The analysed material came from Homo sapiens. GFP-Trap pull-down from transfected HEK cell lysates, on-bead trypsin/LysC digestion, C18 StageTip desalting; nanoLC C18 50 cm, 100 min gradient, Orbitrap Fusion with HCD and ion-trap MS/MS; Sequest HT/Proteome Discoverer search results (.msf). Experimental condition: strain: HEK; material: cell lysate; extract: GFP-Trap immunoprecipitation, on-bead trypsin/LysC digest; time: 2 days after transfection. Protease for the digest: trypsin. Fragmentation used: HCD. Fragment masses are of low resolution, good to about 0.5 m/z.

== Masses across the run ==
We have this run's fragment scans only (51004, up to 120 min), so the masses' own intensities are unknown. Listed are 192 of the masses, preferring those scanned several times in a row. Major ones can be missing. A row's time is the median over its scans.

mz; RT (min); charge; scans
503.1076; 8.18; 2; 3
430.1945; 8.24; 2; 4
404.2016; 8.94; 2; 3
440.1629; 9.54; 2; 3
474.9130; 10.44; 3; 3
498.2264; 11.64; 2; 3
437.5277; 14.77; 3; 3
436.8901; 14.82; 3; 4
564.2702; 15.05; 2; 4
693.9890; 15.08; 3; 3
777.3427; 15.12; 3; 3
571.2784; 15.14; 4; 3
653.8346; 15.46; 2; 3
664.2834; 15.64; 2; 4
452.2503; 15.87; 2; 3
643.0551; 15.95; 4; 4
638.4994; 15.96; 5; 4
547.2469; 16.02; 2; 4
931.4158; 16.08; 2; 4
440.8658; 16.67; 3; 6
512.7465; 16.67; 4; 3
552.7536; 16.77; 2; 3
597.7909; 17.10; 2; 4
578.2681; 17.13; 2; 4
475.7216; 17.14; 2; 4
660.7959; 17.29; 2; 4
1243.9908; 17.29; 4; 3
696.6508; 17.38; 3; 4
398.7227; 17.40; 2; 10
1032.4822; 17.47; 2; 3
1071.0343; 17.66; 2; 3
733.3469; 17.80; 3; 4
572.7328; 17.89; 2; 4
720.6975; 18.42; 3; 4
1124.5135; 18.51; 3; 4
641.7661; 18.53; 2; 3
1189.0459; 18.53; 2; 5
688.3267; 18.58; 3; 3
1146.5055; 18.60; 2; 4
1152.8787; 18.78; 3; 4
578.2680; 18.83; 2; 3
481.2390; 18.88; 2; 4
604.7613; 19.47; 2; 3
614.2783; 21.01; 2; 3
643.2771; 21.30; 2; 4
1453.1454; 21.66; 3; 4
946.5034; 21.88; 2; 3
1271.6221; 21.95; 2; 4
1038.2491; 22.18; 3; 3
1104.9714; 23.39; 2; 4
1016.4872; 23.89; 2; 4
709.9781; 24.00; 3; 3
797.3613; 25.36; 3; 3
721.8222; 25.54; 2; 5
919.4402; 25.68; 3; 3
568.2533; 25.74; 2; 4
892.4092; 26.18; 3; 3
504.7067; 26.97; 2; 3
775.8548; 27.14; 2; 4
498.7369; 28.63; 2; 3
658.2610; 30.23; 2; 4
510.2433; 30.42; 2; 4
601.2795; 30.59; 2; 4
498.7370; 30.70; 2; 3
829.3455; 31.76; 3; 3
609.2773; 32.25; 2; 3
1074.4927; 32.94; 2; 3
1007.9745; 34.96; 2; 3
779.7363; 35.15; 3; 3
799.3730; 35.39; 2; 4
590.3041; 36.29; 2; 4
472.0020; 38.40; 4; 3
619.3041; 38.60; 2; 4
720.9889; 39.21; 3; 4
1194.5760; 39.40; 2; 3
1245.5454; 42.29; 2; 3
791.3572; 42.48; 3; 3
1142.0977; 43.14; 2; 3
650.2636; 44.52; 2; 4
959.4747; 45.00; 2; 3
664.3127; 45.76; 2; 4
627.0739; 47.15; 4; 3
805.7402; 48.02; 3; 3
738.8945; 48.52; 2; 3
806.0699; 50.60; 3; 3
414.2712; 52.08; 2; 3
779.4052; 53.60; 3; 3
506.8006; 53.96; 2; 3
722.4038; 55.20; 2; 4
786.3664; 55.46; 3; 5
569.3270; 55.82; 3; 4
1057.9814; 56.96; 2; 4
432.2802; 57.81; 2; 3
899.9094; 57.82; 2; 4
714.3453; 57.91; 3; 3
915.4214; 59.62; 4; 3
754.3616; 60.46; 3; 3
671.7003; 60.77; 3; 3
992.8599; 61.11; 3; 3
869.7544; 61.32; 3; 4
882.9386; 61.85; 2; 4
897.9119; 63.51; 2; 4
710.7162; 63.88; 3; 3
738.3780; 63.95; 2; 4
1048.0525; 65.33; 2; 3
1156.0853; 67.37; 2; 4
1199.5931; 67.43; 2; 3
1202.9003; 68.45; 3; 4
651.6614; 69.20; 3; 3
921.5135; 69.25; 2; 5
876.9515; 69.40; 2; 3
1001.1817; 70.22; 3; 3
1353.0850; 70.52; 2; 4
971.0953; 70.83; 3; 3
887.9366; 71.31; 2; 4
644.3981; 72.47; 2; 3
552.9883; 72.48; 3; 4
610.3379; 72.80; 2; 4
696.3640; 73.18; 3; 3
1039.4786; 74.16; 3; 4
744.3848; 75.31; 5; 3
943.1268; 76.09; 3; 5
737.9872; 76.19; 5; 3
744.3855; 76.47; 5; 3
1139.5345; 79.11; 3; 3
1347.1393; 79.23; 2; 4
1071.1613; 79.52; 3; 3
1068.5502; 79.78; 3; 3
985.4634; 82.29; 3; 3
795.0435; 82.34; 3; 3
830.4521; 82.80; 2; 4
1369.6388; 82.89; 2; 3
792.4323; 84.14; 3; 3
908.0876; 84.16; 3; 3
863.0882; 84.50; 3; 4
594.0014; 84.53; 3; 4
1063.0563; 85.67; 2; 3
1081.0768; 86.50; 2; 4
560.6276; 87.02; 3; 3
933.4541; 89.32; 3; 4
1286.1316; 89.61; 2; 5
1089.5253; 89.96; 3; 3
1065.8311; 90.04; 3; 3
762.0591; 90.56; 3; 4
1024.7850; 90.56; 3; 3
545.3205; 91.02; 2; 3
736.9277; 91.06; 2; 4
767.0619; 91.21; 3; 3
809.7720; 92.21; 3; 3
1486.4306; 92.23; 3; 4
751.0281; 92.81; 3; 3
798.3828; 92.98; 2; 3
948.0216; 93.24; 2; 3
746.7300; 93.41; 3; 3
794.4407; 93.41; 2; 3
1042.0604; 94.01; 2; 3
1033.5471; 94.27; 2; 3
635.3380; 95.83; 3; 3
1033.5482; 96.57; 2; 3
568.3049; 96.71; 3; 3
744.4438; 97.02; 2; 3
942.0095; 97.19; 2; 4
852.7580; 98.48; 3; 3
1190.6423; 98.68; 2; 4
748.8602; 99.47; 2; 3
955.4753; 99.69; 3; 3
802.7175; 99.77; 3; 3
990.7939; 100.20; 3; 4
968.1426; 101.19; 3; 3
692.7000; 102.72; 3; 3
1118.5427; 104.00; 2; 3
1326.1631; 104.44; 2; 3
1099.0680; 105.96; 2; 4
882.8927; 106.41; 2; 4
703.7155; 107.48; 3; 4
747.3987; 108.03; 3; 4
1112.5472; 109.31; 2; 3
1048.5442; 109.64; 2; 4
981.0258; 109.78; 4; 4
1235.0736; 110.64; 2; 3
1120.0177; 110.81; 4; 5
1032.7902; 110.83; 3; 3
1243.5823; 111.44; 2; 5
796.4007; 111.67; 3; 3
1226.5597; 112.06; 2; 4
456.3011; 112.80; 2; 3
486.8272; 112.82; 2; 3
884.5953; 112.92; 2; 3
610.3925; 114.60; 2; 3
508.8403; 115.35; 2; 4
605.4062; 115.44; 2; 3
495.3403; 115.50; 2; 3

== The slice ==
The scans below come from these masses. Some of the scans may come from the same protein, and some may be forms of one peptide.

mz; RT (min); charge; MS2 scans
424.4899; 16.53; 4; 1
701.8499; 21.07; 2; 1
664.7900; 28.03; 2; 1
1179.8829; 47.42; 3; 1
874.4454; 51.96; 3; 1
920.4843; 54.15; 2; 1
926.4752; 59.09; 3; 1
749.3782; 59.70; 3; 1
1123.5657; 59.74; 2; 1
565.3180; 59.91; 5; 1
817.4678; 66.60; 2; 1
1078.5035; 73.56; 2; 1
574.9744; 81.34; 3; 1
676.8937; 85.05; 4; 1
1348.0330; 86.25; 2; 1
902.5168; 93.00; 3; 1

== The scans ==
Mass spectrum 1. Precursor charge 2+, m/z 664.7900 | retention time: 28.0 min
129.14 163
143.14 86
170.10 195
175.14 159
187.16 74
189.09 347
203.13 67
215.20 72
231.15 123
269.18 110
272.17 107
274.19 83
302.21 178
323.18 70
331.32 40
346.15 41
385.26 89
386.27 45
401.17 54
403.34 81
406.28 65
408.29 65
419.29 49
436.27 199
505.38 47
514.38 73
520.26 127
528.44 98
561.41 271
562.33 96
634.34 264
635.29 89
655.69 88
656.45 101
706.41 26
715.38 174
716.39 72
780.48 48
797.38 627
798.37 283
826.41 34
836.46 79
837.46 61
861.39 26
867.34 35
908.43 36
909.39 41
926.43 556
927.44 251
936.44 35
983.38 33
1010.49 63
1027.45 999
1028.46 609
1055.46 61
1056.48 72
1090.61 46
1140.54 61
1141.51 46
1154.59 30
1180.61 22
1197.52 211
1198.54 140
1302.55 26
Ranking:
#1 MGITEYNNQCR	90%
From: Isoleucine--tRNA ligase, cytoplasmic (IARS1, P41252)
Assignments:
175.14 → y(1)
189.09 → b(2)
274.19 → a(3)
302.21 → b(3)
385.26 → b(4)-H2O
403.34 → b(4)
406.28 → y(3)
520.26 → y(4)
634.34 → y(5)
635.29 → y(5) isotope
655.69 → precursor-H2O^2+
797.38 → y(6)
798.37 → y(6) isotope
908.43 → y(7)-H2O
909.39 → y(7)-NH3
926.43 → y(7)
927.44 → y(7) isotope
1010.49 → y(8)-NH3
1027.45 → y(8)
1028.46 → y(8) isotope
1140.54 → y(9)
1141.51 → y(9) isotope
1154.59 → b(10)
1180.61 → y(10)-NH3
1197.52 → y(10)
1198.54 → y(10) isotope

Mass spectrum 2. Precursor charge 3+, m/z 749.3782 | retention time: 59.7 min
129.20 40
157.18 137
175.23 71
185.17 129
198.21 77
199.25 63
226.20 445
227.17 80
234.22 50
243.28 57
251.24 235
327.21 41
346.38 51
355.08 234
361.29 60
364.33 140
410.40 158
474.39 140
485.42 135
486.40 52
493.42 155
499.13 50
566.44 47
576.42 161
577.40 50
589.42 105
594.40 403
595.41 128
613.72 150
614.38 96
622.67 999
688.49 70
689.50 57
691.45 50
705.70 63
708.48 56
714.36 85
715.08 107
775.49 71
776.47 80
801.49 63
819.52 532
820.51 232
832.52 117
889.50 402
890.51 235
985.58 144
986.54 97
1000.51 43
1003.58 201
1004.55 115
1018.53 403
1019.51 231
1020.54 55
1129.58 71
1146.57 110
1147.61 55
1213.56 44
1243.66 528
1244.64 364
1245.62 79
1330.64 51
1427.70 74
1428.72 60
Ranking:
#1 LHLETPQPSPQEGGSVDIWR	99%
From: Cdc42 effector protein 2 (CDC42EP2, O14613)
Assignments:
157.18 → y(1)-H2O
175.23 → y(1)
251.24 → b(2)
361.29 → y(2)
364.33 → b(3)
410.40 → b(7)^2+
474.39 → y(3)
493.42 → b(4)
566.44 → a(5)
576.42 → b(5)-H2O
577.40 → b(5)-H2O isotope
589.42 → y(4)
594.40 → b(5)
595.41 → b(5) isotope
622.67 → y(11)^2+
688.49 → y(5)
691.45 → b(6)
714.36 → y(13)^2+
775.49 → y(6)
801.49 → b(7)-H2O
819.52 → b(7)
820.51 → b(7) isotope
832.52 → y(7)
889.50 → y(8)
890.51 → y(8) isotope
985.58 → b(9)-H2O
1000.51 → y(9)-H2O
1003.58 → b(9)
1004.55 → b(9) isotope
1018.53 → y(9)
1019.51 → y(9) isotope
1129.58 → y(10)-NH3
1146.57 → y(10)
1147.61 → y(10) isotope
1243.66 → y(11)
1244.64 → y(11) isotope
1330.64 → y(12)
1427.70 → y(13)
1428.72 → y(13) isotope

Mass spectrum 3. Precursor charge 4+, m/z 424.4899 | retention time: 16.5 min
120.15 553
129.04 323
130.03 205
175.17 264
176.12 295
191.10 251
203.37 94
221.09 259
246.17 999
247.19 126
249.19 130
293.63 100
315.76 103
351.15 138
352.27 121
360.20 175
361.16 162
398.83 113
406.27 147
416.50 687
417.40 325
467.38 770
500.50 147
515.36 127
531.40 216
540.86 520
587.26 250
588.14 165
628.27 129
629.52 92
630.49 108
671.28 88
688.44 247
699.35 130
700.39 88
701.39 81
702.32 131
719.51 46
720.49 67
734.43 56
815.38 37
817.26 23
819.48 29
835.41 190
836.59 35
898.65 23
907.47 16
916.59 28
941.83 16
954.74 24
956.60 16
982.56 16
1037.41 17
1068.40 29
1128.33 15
Ranking:
#1 SLPGLASSVKEPLPQAT	90%
From: Probable ATP-dependent RNA helicase DDX28 (DDX28, Q9NUL7)
Assignments:
120.15 → y(1)
191.10 → y(2)
416.50 → y(4)
671.28 → y(13)^2+
699.35 → y(14)^2+
982.56 → y(9)

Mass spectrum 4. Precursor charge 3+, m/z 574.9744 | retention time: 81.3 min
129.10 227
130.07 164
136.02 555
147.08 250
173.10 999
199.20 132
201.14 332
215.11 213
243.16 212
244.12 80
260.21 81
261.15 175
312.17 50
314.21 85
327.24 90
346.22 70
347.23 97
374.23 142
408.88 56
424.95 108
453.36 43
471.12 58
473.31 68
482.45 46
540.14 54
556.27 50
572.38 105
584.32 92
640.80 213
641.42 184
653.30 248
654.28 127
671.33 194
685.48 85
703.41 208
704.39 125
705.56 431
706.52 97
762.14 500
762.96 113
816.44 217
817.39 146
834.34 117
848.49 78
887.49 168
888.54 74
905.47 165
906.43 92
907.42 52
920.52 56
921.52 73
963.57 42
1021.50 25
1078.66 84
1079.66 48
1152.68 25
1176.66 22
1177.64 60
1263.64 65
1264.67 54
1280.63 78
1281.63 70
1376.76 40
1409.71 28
Ranking:
#1 SIIECVDDFRVVSLK	90%
From: SEC23-interacting protein (SEC23IP, Q9Y6Y8)
Assignments:
129.10 → y(1)-H2O
147.08 → y(1)
173.10 → a(2)
201.14 → b(2)
243.16 → y(2)-NH3
260.21 → y(2)
314.21 → b(3)
347.23 → y(3)
424.95 → y(7)^2+
473.31 → y(8)-H2O^2+
482.45 → y(8)^2+
640.80 → y(11)^2+
705.56 → y(12)^2+
762.14 → y(13)^2+
848.49 → y(7)
963.57 → y(8)
1078.66 → y(9)
1079.66 → y(9) isotope
1177.64 → y(10)
1263.64 → y(11)-NH3
1264.67 → y(11)-NH3 isotope
1280.63 → y(11)
1281.63 → y(11) isotope
1376.76 → b(12)
1409.71 → y(12)

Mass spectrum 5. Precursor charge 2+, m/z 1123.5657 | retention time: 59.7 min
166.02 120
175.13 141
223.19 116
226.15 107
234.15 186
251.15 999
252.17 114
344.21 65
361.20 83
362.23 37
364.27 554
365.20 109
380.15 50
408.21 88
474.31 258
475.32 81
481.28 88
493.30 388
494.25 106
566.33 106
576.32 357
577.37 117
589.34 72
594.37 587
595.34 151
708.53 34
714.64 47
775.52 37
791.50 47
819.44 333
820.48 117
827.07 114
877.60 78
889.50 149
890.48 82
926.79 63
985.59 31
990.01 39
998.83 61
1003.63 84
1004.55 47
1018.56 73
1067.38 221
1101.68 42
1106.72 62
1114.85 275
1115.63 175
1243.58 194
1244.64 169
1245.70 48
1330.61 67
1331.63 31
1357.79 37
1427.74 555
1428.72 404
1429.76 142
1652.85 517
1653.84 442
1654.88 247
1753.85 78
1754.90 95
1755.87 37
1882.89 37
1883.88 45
The same neutral mass as scan 2, in a different charge state and at about the same time. Shared peaks include scan 2's y(4), y(6), y(8), y(9), y(11), y(12), y(13) and y(13)^2+.
Ranking:
#1 LHLETPQPSPQEGGSVDIWR	99%
From: Cdc42 effector protein 2 (CDC42EP2, O14613)
Assignments:
175.13 → y(1)
223.19 → a(2)
234.15 → b(2)-NH3
251.15 → b(2)
344.21 → y(2)-NH3
361.20 → y(2)
364.27 → b(3)
365.20 → b(3) isotope
474.31 → y(3)
493.30 → b(4)
494.25 → b(4) isotope
566.33 → a(5)
576.32 → b(5)-H2O
577.37 → b(5)-H2O isotope
589.34 → y(4)
594.37 → b(5)
595.34 → b(5) isotope
714.64 → y(13)^2+
775.52 → y(6)
791.50 → a(7)
819.44 → b(7)
820.48 → b(7) isotope
827.07 → y(15)^2+
877.60 → y(16)^2+
889.50 → y(8)
890.48 → y(8) isotope
985.59 → b(9)-H2O
1003.63 → b(9)
1004.55 → b(9) isotope
1018.56 → y(9)
1067.38 → y(19)^2+
1114.85 → precursor-H2O^2+
1243.58 → y(11)
1244.64 → y(11) isotope
1330.61 → y(12)
1331.63 → y(12) isotope
1357.79 → b(12)
1427.74 → y(13)
1428.72 → y(13) isotope
1652.85 → y(15)
1653.84 → y(15) isotope
1753.85 → y(16)
1754.90 → b(17)-H2O
1882.89 → y(17)
1883.88 → y(17) isotope

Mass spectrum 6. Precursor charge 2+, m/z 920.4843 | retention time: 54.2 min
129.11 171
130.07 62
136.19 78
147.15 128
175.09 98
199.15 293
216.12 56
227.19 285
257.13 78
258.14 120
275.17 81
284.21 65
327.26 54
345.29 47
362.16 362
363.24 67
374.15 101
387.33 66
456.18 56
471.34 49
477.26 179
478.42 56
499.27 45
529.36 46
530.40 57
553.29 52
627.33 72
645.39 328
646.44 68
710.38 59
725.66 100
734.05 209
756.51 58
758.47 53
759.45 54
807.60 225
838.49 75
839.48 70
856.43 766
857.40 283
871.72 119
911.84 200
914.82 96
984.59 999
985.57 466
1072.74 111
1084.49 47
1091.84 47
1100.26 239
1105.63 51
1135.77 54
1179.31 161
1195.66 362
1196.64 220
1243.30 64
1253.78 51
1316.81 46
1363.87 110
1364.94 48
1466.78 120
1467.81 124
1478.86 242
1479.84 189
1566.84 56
Ranking:
#1 LIFPERIDPNPADSQK	99%
From: TIP41-like protein (TIPRL, O75663)
Assignments:
129.11 → y(1)-H2O
147.15 → y(1)
199.15 → a(2)
227.19 → b(2)
257.13 → y(2)-H2O
258.14 → y(2)-NH3
275.17 → y(2)
345.29 → y(3)-NH3
362.16 → y(3)
363.24 → y(3) isotope
374.15 → b(3)
471.34 → b(4)
477.26 → y(4)
478.42 → y(4) isotope
530.40 → y(5)-H2O
627.33 → y(6)-H2O
645.39 → y(6)
646.44 → y(6) isotope
734.05 → y(13)^2+
756.51 → b(6)
759.45 → y(7)
807.60 → y(14)^2+
838.49 → y(8)-H2O
856.43 → y(8)
857.40 → y(8) isotope
911.84 → precursor-H2O^2+
984.59 → b(8)
985.57 → b(8) isotope
1084.49 → y(10)
1195.66 → b(10)
1196.64 → b(10) isotope
1363.87 → b(12)
1364.94 → b(12) isotope
1466.78 → y(13)
1467.81 → y(13) isotope
1478.86 → b(13)
1479.84 → b(13) isotope

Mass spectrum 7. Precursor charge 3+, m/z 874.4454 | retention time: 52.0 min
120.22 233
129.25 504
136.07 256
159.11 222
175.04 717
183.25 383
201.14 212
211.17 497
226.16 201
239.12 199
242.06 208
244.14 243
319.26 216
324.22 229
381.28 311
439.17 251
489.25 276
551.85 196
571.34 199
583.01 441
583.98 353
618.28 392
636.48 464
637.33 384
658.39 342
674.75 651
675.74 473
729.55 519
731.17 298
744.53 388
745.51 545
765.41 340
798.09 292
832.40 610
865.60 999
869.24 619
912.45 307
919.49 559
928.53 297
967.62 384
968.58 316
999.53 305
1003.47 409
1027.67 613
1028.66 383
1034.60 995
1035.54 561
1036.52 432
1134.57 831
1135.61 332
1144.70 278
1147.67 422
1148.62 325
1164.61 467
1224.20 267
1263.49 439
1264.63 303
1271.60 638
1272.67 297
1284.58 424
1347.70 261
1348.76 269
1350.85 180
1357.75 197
Ranking:
#1 VSRVEFLPVHWHSSLGGDATGVDR	90%
From: SEC23-interacting protein (SEC23IP, Q9Y6Y8)
Assignments:
120.22 → imm(F)
159.11 → imm(W)
175.04 → y(1)
571.34 → b(5)
583.01 → b(10)^2+
618.28 → y(6)
636.48 → y(13)^2+
729.55 → y(14)^2+
744.53 → b(12)^2+
798.09 → y(15)^2+
928.53 → b(8)
1027.67 → b(9)
1028.66 → b(9) isotope
1134.57 → y(12)
1135.61 → y(12) isotope
1164.61 → b(10)
1224.20 → b(23)^2+
1271.60 → y(13)
1272.67 → y(13) isotope
1350.85 → b(11)

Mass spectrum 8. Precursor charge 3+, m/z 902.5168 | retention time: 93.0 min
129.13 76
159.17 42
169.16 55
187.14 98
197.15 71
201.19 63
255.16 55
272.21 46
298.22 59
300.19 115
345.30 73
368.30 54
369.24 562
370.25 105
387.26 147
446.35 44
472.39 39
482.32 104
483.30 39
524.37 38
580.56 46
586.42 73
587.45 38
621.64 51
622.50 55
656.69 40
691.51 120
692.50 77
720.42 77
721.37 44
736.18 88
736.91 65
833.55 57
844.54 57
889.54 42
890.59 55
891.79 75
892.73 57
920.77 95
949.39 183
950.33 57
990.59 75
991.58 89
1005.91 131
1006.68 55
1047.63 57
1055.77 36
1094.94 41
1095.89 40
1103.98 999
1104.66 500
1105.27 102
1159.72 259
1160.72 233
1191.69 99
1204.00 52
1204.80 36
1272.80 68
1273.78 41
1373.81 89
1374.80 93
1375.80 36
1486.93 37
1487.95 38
Ranking:
#1 N(deam)AISLPVIGGPQALTLPTAQAPPKPPR	85%
From: Cdc42 effector protein 2 (CDC42EP2, O14613)
Assignments:
159.17 → a(2)
169.16 → b(2)-H2O
187.14 → b(2)
255.16 → y(2)-NH3
300.19 → b(3)
369.24 → y(3)
387.26 → b(4)
482.32 → b(5)-H2O
580.56 → y(11)^2+
691.51 → y(6)
736.18 → y(22)^3+
890.59 → y(8)
920.77 → y(18)^2+
949.39 → y(19)^2+
1005.91 → y(20)^2+
1047.63 → b(22)-H2O^2+
1103.98 → y(22)^2+
1104.66 → b(23)^2+
1159.72 → y(11)
1160.72 → y(11) isotope
1191.69 → a(13)
1204.00 → y(24)^2+
1272.80 → y(12)
1273.78 → y(12) isotope
1373.81 → y(13)
1374.80 → y(13) isotope
1486.93 → y(14)
1487.95 → y(14) isotope

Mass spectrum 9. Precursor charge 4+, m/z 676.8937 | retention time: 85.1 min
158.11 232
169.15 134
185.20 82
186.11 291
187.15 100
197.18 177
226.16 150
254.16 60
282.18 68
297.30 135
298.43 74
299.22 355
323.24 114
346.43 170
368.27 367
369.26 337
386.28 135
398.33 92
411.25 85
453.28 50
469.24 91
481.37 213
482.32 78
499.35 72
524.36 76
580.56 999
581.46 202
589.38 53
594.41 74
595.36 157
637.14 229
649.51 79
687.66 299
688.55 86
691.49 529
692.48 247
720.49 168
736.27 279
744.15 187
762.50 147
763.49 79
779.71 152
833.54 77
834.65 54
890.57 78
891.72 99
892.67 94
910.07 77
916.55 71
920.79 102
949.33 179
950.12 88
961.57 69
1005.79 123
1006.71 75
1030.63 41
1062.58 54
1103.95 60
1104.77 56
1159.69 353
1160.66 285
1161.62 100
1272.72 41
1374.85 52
Relative to scan 8, the neutral mass is about 0.98 Da lighter. Recurring here: that scan's y(11), y(11)^2+, y(12), y(18)^2+, y(19)^2+, y(20)^2+, y(22)^2+ and y(22)^3+.
Ranking:
#1 NAISLPVIGGPQALTLPTAQAPPKPPR	99%
From: Cdc42 effector protein 2 (CDC42EP2, O14613)
Assignments:
158.11 → a(2) or y(1)-NH3
169.15 → b(2)-NH3
185.20 → y(3)^2+
186.11 → b(2)
254.16 → y(2)-H2O
282.18 → b(3)-NH3
299.22 → b(3)
346.43 → y(6)^2+
368.27 → b(4)-H2O
369.26 → y(3)
386.28 → b(4)
481.37 → y(9)^2+ or b(5)-H2O
499.35 → b(5)
580.56 → y(11)^2+
594.41 → y(5)
595.36 → y(17)^3+
637.14 → y(12)^2+
687.66 → y(13)^2+
691.49 → y(6)
692.48 → y(6) isotope
736.27 → y(22)^3+
744.15 → y(14)^2+
762.50 → y(7)
763.49 → y(7) isotope
779.71 → y(15)^2+
890.57 → y(8)
920.79 → y(18)^2+
949.33 → y(19)^2+
961.57 → y(9)
1005.79 → y(20)^2+
1062.58 → y(10)
1103.95 → y(22)^2+
1159.69 → y(11)
1160.66 → y(11) isotope
1272.72 → y(12)

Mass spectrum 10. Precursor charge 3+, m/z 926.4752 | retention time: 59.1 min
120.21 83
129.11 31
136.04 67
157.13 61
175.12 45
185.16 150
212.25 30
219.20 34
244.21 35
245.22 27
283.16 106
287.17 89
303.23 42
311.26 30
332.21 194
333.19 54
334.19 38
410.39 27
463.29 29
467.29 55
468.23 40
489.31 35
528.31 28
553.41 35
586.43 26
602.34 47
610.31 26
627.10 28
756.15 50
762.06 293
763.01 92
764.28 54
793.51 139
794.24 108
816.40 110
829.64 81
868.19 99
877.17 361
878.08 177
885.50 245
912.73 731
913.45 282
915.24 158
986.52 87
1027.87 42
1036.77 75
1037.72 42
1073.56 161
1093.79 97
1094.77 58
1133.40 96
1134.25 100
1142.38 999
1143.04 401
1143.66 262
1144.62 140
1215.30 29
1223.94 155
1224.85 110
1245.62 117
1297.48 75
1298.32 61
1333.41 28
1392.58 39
Ranking:
#1 LAFYPNQDGDILRDQVLHEHIQR	90%
From: GTPase-activating protein and VPS9 domain-containing protein 1 (GAPVD1, Q14C86)
Assignments:
120.21 → imm(F)
136.04 → imm(Y)
175.12 → y(1)
185.16 → b(2)
303.23 → y(2)
332.21 → b(3)
410.39 → y(6)^2+
553.41 → y(4)
762.06 → y(19)^3+
816.40 → b(7)-H2O or y(20)^3+
915.24 → y(15)^2+
1036.77 → y(17)^2+
1093.79 → y(18)^2+
1142.38 → y(19)^2+
1223.94 → y(20)^2+
1297.48 → y(21)^2+

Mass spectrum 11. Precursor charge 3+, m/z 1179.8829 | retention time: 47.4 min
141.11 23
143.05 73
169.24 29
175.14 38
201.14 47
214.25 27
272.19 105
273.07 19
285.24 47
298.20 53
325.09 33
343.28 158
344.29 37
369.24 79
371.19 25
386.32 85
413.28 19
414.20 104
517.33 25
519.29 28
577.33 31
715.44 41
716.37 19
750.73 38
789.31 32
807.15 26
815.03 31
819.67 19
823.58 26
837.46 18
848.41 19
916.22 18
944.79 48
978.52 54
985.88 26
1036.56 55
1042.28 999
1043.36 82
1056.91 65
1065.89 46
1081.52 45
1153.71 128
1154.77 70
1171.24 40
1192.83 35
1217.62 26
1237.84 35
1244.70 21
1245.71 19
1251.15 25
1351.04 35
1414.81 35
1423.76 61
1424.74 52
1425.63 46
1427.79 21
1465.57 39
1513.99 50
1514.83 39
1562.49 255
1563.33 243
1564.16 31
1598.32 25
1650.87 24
Ranking:
#1 AAEAAPPTQEAQ(deam)GETEPTEQAPDALEQAADTSRR	50%
#2 AAEAAPPTQEAQGETEPTEQAPDALEQAADTSRR isolated at M+1	20%
#3 AAEAAPPTQEAQGETEPTEQ(deam)APDALEQAADTSRR	15%
From: Cell cycle and apoptosis regulator protein 2 (CCAR2, Q8N163)
Assignments (first sequence):
143.05 → b(2)
175.14 → y(1)
272.19 → b(3)
325.09 → b(4)-H2O
343.28 → b(4)
386.32 → a(5)
414.20 → b(5)
517.33 → y(9)^2+
519.29 → y(4)
715.44 → y(13)^2+
815.03 → y(15)^2+
837.46 → b(9)
978.52 → y(18)^2+
1042.28 → y(29)^3+
1217.62 → y(11)
1251.15 → y(23)^2+
1351.04 → y(25)^2+
1465.57 → y(27)^2+
1562.49 → y(29)^2+
1598.32 → y(30)^2+

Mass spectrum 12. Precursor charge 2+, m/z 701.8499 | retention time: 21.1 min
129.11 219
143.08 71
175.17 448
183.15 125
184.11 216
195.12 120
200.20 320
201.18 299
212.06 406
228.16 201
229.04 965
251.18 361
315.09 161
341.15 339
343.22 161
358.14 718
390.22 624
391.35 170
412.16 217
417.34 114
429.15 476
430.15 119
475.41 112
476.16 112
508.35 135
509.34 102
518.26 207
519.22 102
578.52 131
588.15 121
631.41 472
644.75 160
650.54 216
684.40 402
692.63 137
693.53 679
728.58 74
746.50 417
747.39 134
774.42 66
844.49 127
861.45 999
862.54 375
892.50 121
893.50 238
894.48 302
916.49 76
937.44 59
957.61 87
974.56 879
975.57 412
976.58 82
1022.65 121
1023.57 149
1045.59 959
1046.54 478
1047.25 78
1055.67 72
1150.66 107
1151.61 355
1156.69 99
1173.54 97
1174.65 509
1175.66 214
Ranking:
#1 NNEALDDLKSQR	99%
From: Endoplasmic reticulum junction formation protein lunapark (LNPK, Q9C0E8)
Assignments:
175.17 → y(1)
212.06 → b(2)-NH3
229.04 → b(2)
341.15 → b(3)-NH3
358.14 → b(3)
390.22 → y(3)
391.35 → y(3) isotope
412.16 → b(4)-NH3
429.15 → b(4)
430.15 → b(4) isotope
518.26 → y(4)
631.41 → y(5)
644.75 → y(11)^2+
728.58 → y(6)-H2O
746.50 → y(6)
747.39 → y(6) isotope
844.49 → y(7)-NH3
861.45 → y(7)
862.54 → y(7) isotope
957.61 → y(8)-NH3
974.56 → y(8)
975.57 → y(8) isotope
1045.59 → y(9)
1046.54 → y(9) isotope
1156.69 → y(10)-H2O
1174.65 → y(10)
1175.66 → y(10) isotope

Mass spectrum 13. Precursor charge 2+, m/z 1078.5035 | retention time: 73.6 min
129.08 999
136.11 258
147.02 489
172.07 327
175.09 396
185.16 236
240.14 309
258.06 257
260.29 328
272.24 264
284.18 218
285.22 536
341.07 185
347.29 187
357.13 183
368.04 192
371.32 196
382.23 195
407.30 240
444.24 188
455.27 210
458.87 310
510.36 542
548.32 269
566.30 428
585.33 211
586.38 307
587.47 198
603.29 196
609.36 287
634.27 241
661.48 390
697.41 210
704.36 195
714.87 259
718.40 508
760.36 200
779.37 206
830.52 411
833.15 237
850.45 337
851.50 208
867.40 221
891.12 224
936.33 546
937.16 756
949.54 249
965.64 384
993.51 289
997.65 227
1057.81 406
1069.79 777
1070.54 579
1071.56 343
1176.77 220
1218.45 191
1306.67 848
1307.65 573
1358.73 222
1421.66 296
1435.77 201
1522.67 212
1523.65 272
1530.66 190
Ranking:
#1 NGLPDHTDPEDNEIVCFLK	90%
From: GTPase-activating protein and VPS9 domain-containing protein 1 (GAPVD1, Q14C86)
Assignments:
129.08 → y(1)-H2O
147.02 → y(1)
172.07 → b(2)
260.29 → y(2)
285.22 → b(3)
382.23 → b(4)
407.30 → y(3)
510.36 → y(4)
609.36 → y(5)
634.27 → b(6)
718.40 → b(7)-NH3
830.52 → y(14)^2+
850.45 → b(8)
851.50 → y(7)
965.64 → y(8)
1069.79 → precursor-H2O^2+
1306.67 → y(11)
1307.65 → y(11) isotope
1421.66 → y(12)
1522.67 → y(13)
1530.66 → b(14)-NH3

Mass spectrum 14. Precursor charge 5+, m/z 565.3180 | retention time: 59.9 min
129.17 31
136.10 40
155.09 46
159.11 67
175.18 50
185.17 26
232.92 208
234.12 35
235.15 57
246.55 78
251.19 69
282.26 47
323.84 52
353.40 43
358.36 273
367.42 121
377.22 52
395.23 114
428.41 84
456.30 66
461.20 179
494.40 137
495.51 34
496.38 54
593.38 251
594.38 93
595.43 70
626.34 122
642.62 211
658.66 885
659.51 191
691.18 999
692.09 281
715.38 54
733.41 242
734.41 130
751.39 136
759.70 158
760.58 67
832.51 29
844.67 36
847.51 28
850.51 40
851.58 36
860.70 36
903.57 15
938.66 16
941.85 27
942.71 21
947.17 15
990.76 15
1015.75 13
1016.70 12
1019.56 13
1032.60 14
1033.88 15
Ranking:
#1 HLGSPATSVPGMGLHPPGPPLARPILPR	98%
From: Endoplasmic reticulum junction formation protein lunapark (LNPK, Q9C0E8)
Assignments:
175.18 → y(1)
246.55 → b(5)^2+
251.19 → b(2)
282.26 → b(6)^2+
377.22 → b(4)-H2O
395.23 → b(4)
626.34 → y(18)^3+
642.62 → y(12)^2+
658.66 → y(19)^3+
691.18 → y(13)^2+
733.41 → b(8)-H2O
734.41 → b(8)-H2O isotope
751.39 → b(8)
759.70 → y(14)^2+
832.51 → b(9)-H2O
844.67 → y(16)^2+
847.51 → b(18)^2+
850.51 → b(9)

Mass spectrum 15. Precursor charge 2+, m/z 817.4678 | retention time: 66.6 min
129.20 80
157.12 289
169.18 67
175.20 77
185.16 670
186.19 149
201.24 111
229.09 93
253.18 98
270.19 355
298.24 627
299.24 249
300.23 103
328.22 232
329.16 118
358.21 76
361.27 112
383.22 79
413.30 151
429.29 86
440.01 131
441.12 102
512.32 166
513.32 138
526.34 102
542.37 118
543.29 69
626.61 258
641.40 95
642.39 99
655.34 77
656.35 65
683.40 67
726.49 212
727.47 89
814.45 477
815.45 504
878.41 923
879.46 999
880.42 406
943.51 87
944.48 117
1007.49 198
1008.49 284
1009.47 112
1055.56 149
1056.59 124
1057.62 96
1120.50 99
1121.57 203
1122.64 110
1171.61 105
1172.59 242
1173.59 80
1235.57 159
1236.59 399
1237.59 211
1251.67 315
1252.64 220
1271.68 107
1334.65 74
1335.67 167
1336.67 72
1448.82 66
Ranking:
#1 LNADVLKTAEKLYR	85%
From: GTPase-activating protein and VPS9 domain-containing protein 1 (GAPVD1, Q14C86)
Assignments:
157.12 → y(1)-H2O
175.20 → y(1)
880.42 → y(7)
1008.49 → y(8)
1009.47 → y(8) isotope
1055.56 → b(10)
1056.59 → b(10) isotope
1121.57 → y(9)
1122.64 → y(9) isotope
1335.67 → y(11)
1336.67 → y(11) isotope

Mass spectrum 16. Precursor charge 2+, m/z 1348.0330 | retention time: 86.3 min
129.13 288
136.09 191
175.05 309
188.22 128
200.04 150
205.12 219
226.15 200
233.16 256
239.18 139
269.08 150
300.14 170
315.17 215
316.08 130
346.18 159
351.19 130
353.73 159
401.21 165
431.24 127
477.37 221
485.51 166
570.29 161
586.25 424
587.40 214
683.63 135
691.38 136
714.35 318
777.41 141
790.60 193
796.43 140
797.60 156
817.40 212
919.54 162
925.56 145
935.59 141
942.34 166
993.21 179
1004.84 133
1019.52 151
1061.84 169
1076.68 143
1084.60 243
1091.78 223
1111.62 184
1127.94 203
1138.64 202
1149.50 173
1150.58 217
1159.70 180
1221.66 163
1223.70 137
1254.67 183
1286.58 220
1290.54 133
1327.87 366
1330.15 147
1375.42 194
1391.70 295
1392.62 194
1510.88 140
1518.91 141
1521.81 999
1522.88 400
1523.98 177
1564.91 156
Ranking: no peptide assigned

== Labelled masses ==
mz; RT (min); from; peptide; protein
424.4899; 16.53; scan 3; SLPGLASSVKEPLPQAT; DDX28
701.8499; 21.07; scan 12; NNEALDDLKSQR; LNPK
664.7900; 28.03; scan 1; MGITEYNNQCR; IARS1
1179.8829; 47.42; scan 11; AAEAAPPTQEAQ(deam)GETEPTEQAPDALEQAADTSRR (modification uncertain); CCAR2
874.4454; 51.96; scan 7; VSRVEFLPVHWHSSLGGDATGVDR; SEC23IP
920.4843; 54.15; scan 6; LIFPERIDPNPADSQK; TIPRL
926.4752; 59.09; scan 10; LAFYPNQDGDILRDQVLHEHIQR; GAPVD1
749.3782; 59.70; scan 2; LHLETPQPSPQEGGSVDIWR; CDC42EP2
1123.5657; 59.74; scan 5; LHLETPQPSPQEGGSVDIWR; CDC42EP2
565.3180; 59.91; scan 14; HLGSPATSVPGMGLHPPGPPLARPILPR; LNPK
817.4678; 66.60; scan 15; LNADVLKTAEKLYR; GAPVD1
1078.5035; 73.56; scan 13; NGLPDHTDPEDNEIVCFLK; GAPVD1
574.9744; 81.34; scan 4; SIIECVDDFRVVSLK; SEC23IP
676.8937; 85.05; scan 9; NAISLPVIGGPQALTLPTAQAPPKPPR; CDC42EP2
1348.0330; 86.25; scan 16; unlabelled; -
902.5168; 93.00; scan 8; N(deam)AISLPVIGGPQALTLPTAQAPPKPPR; CDC42EP2

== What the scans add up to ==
- Scans 2, 5, 8 and 9: 2 peptides of Cdc42 effector protein 2 (CDC42EP2, O14613). These scans cover residues 106-152 of its 210 residues.
- Scans 4 and 7: 2 peptides of SEC23-interacting protein (SEC23IP, Q9Y6Y8). These scans cover residues 463-477 and 492-515 of its 1000 residues.
- Scans 10, 13 and 15: 3 peptides of GTPase-activating protein and VPS9 domain-containing protein 1 (GAPVD1, Q14C86). These scans cover residues 30-43, 1145-1163 and 1328-1350 of its 1478 residues.
- Scans 12 and 14: 2 peptides of Endoplasmic reticulum junction formation protein lunapark (LNPK, Q9C0E8). These scans cover residues 105-116 and 224-251 of its 428 residues.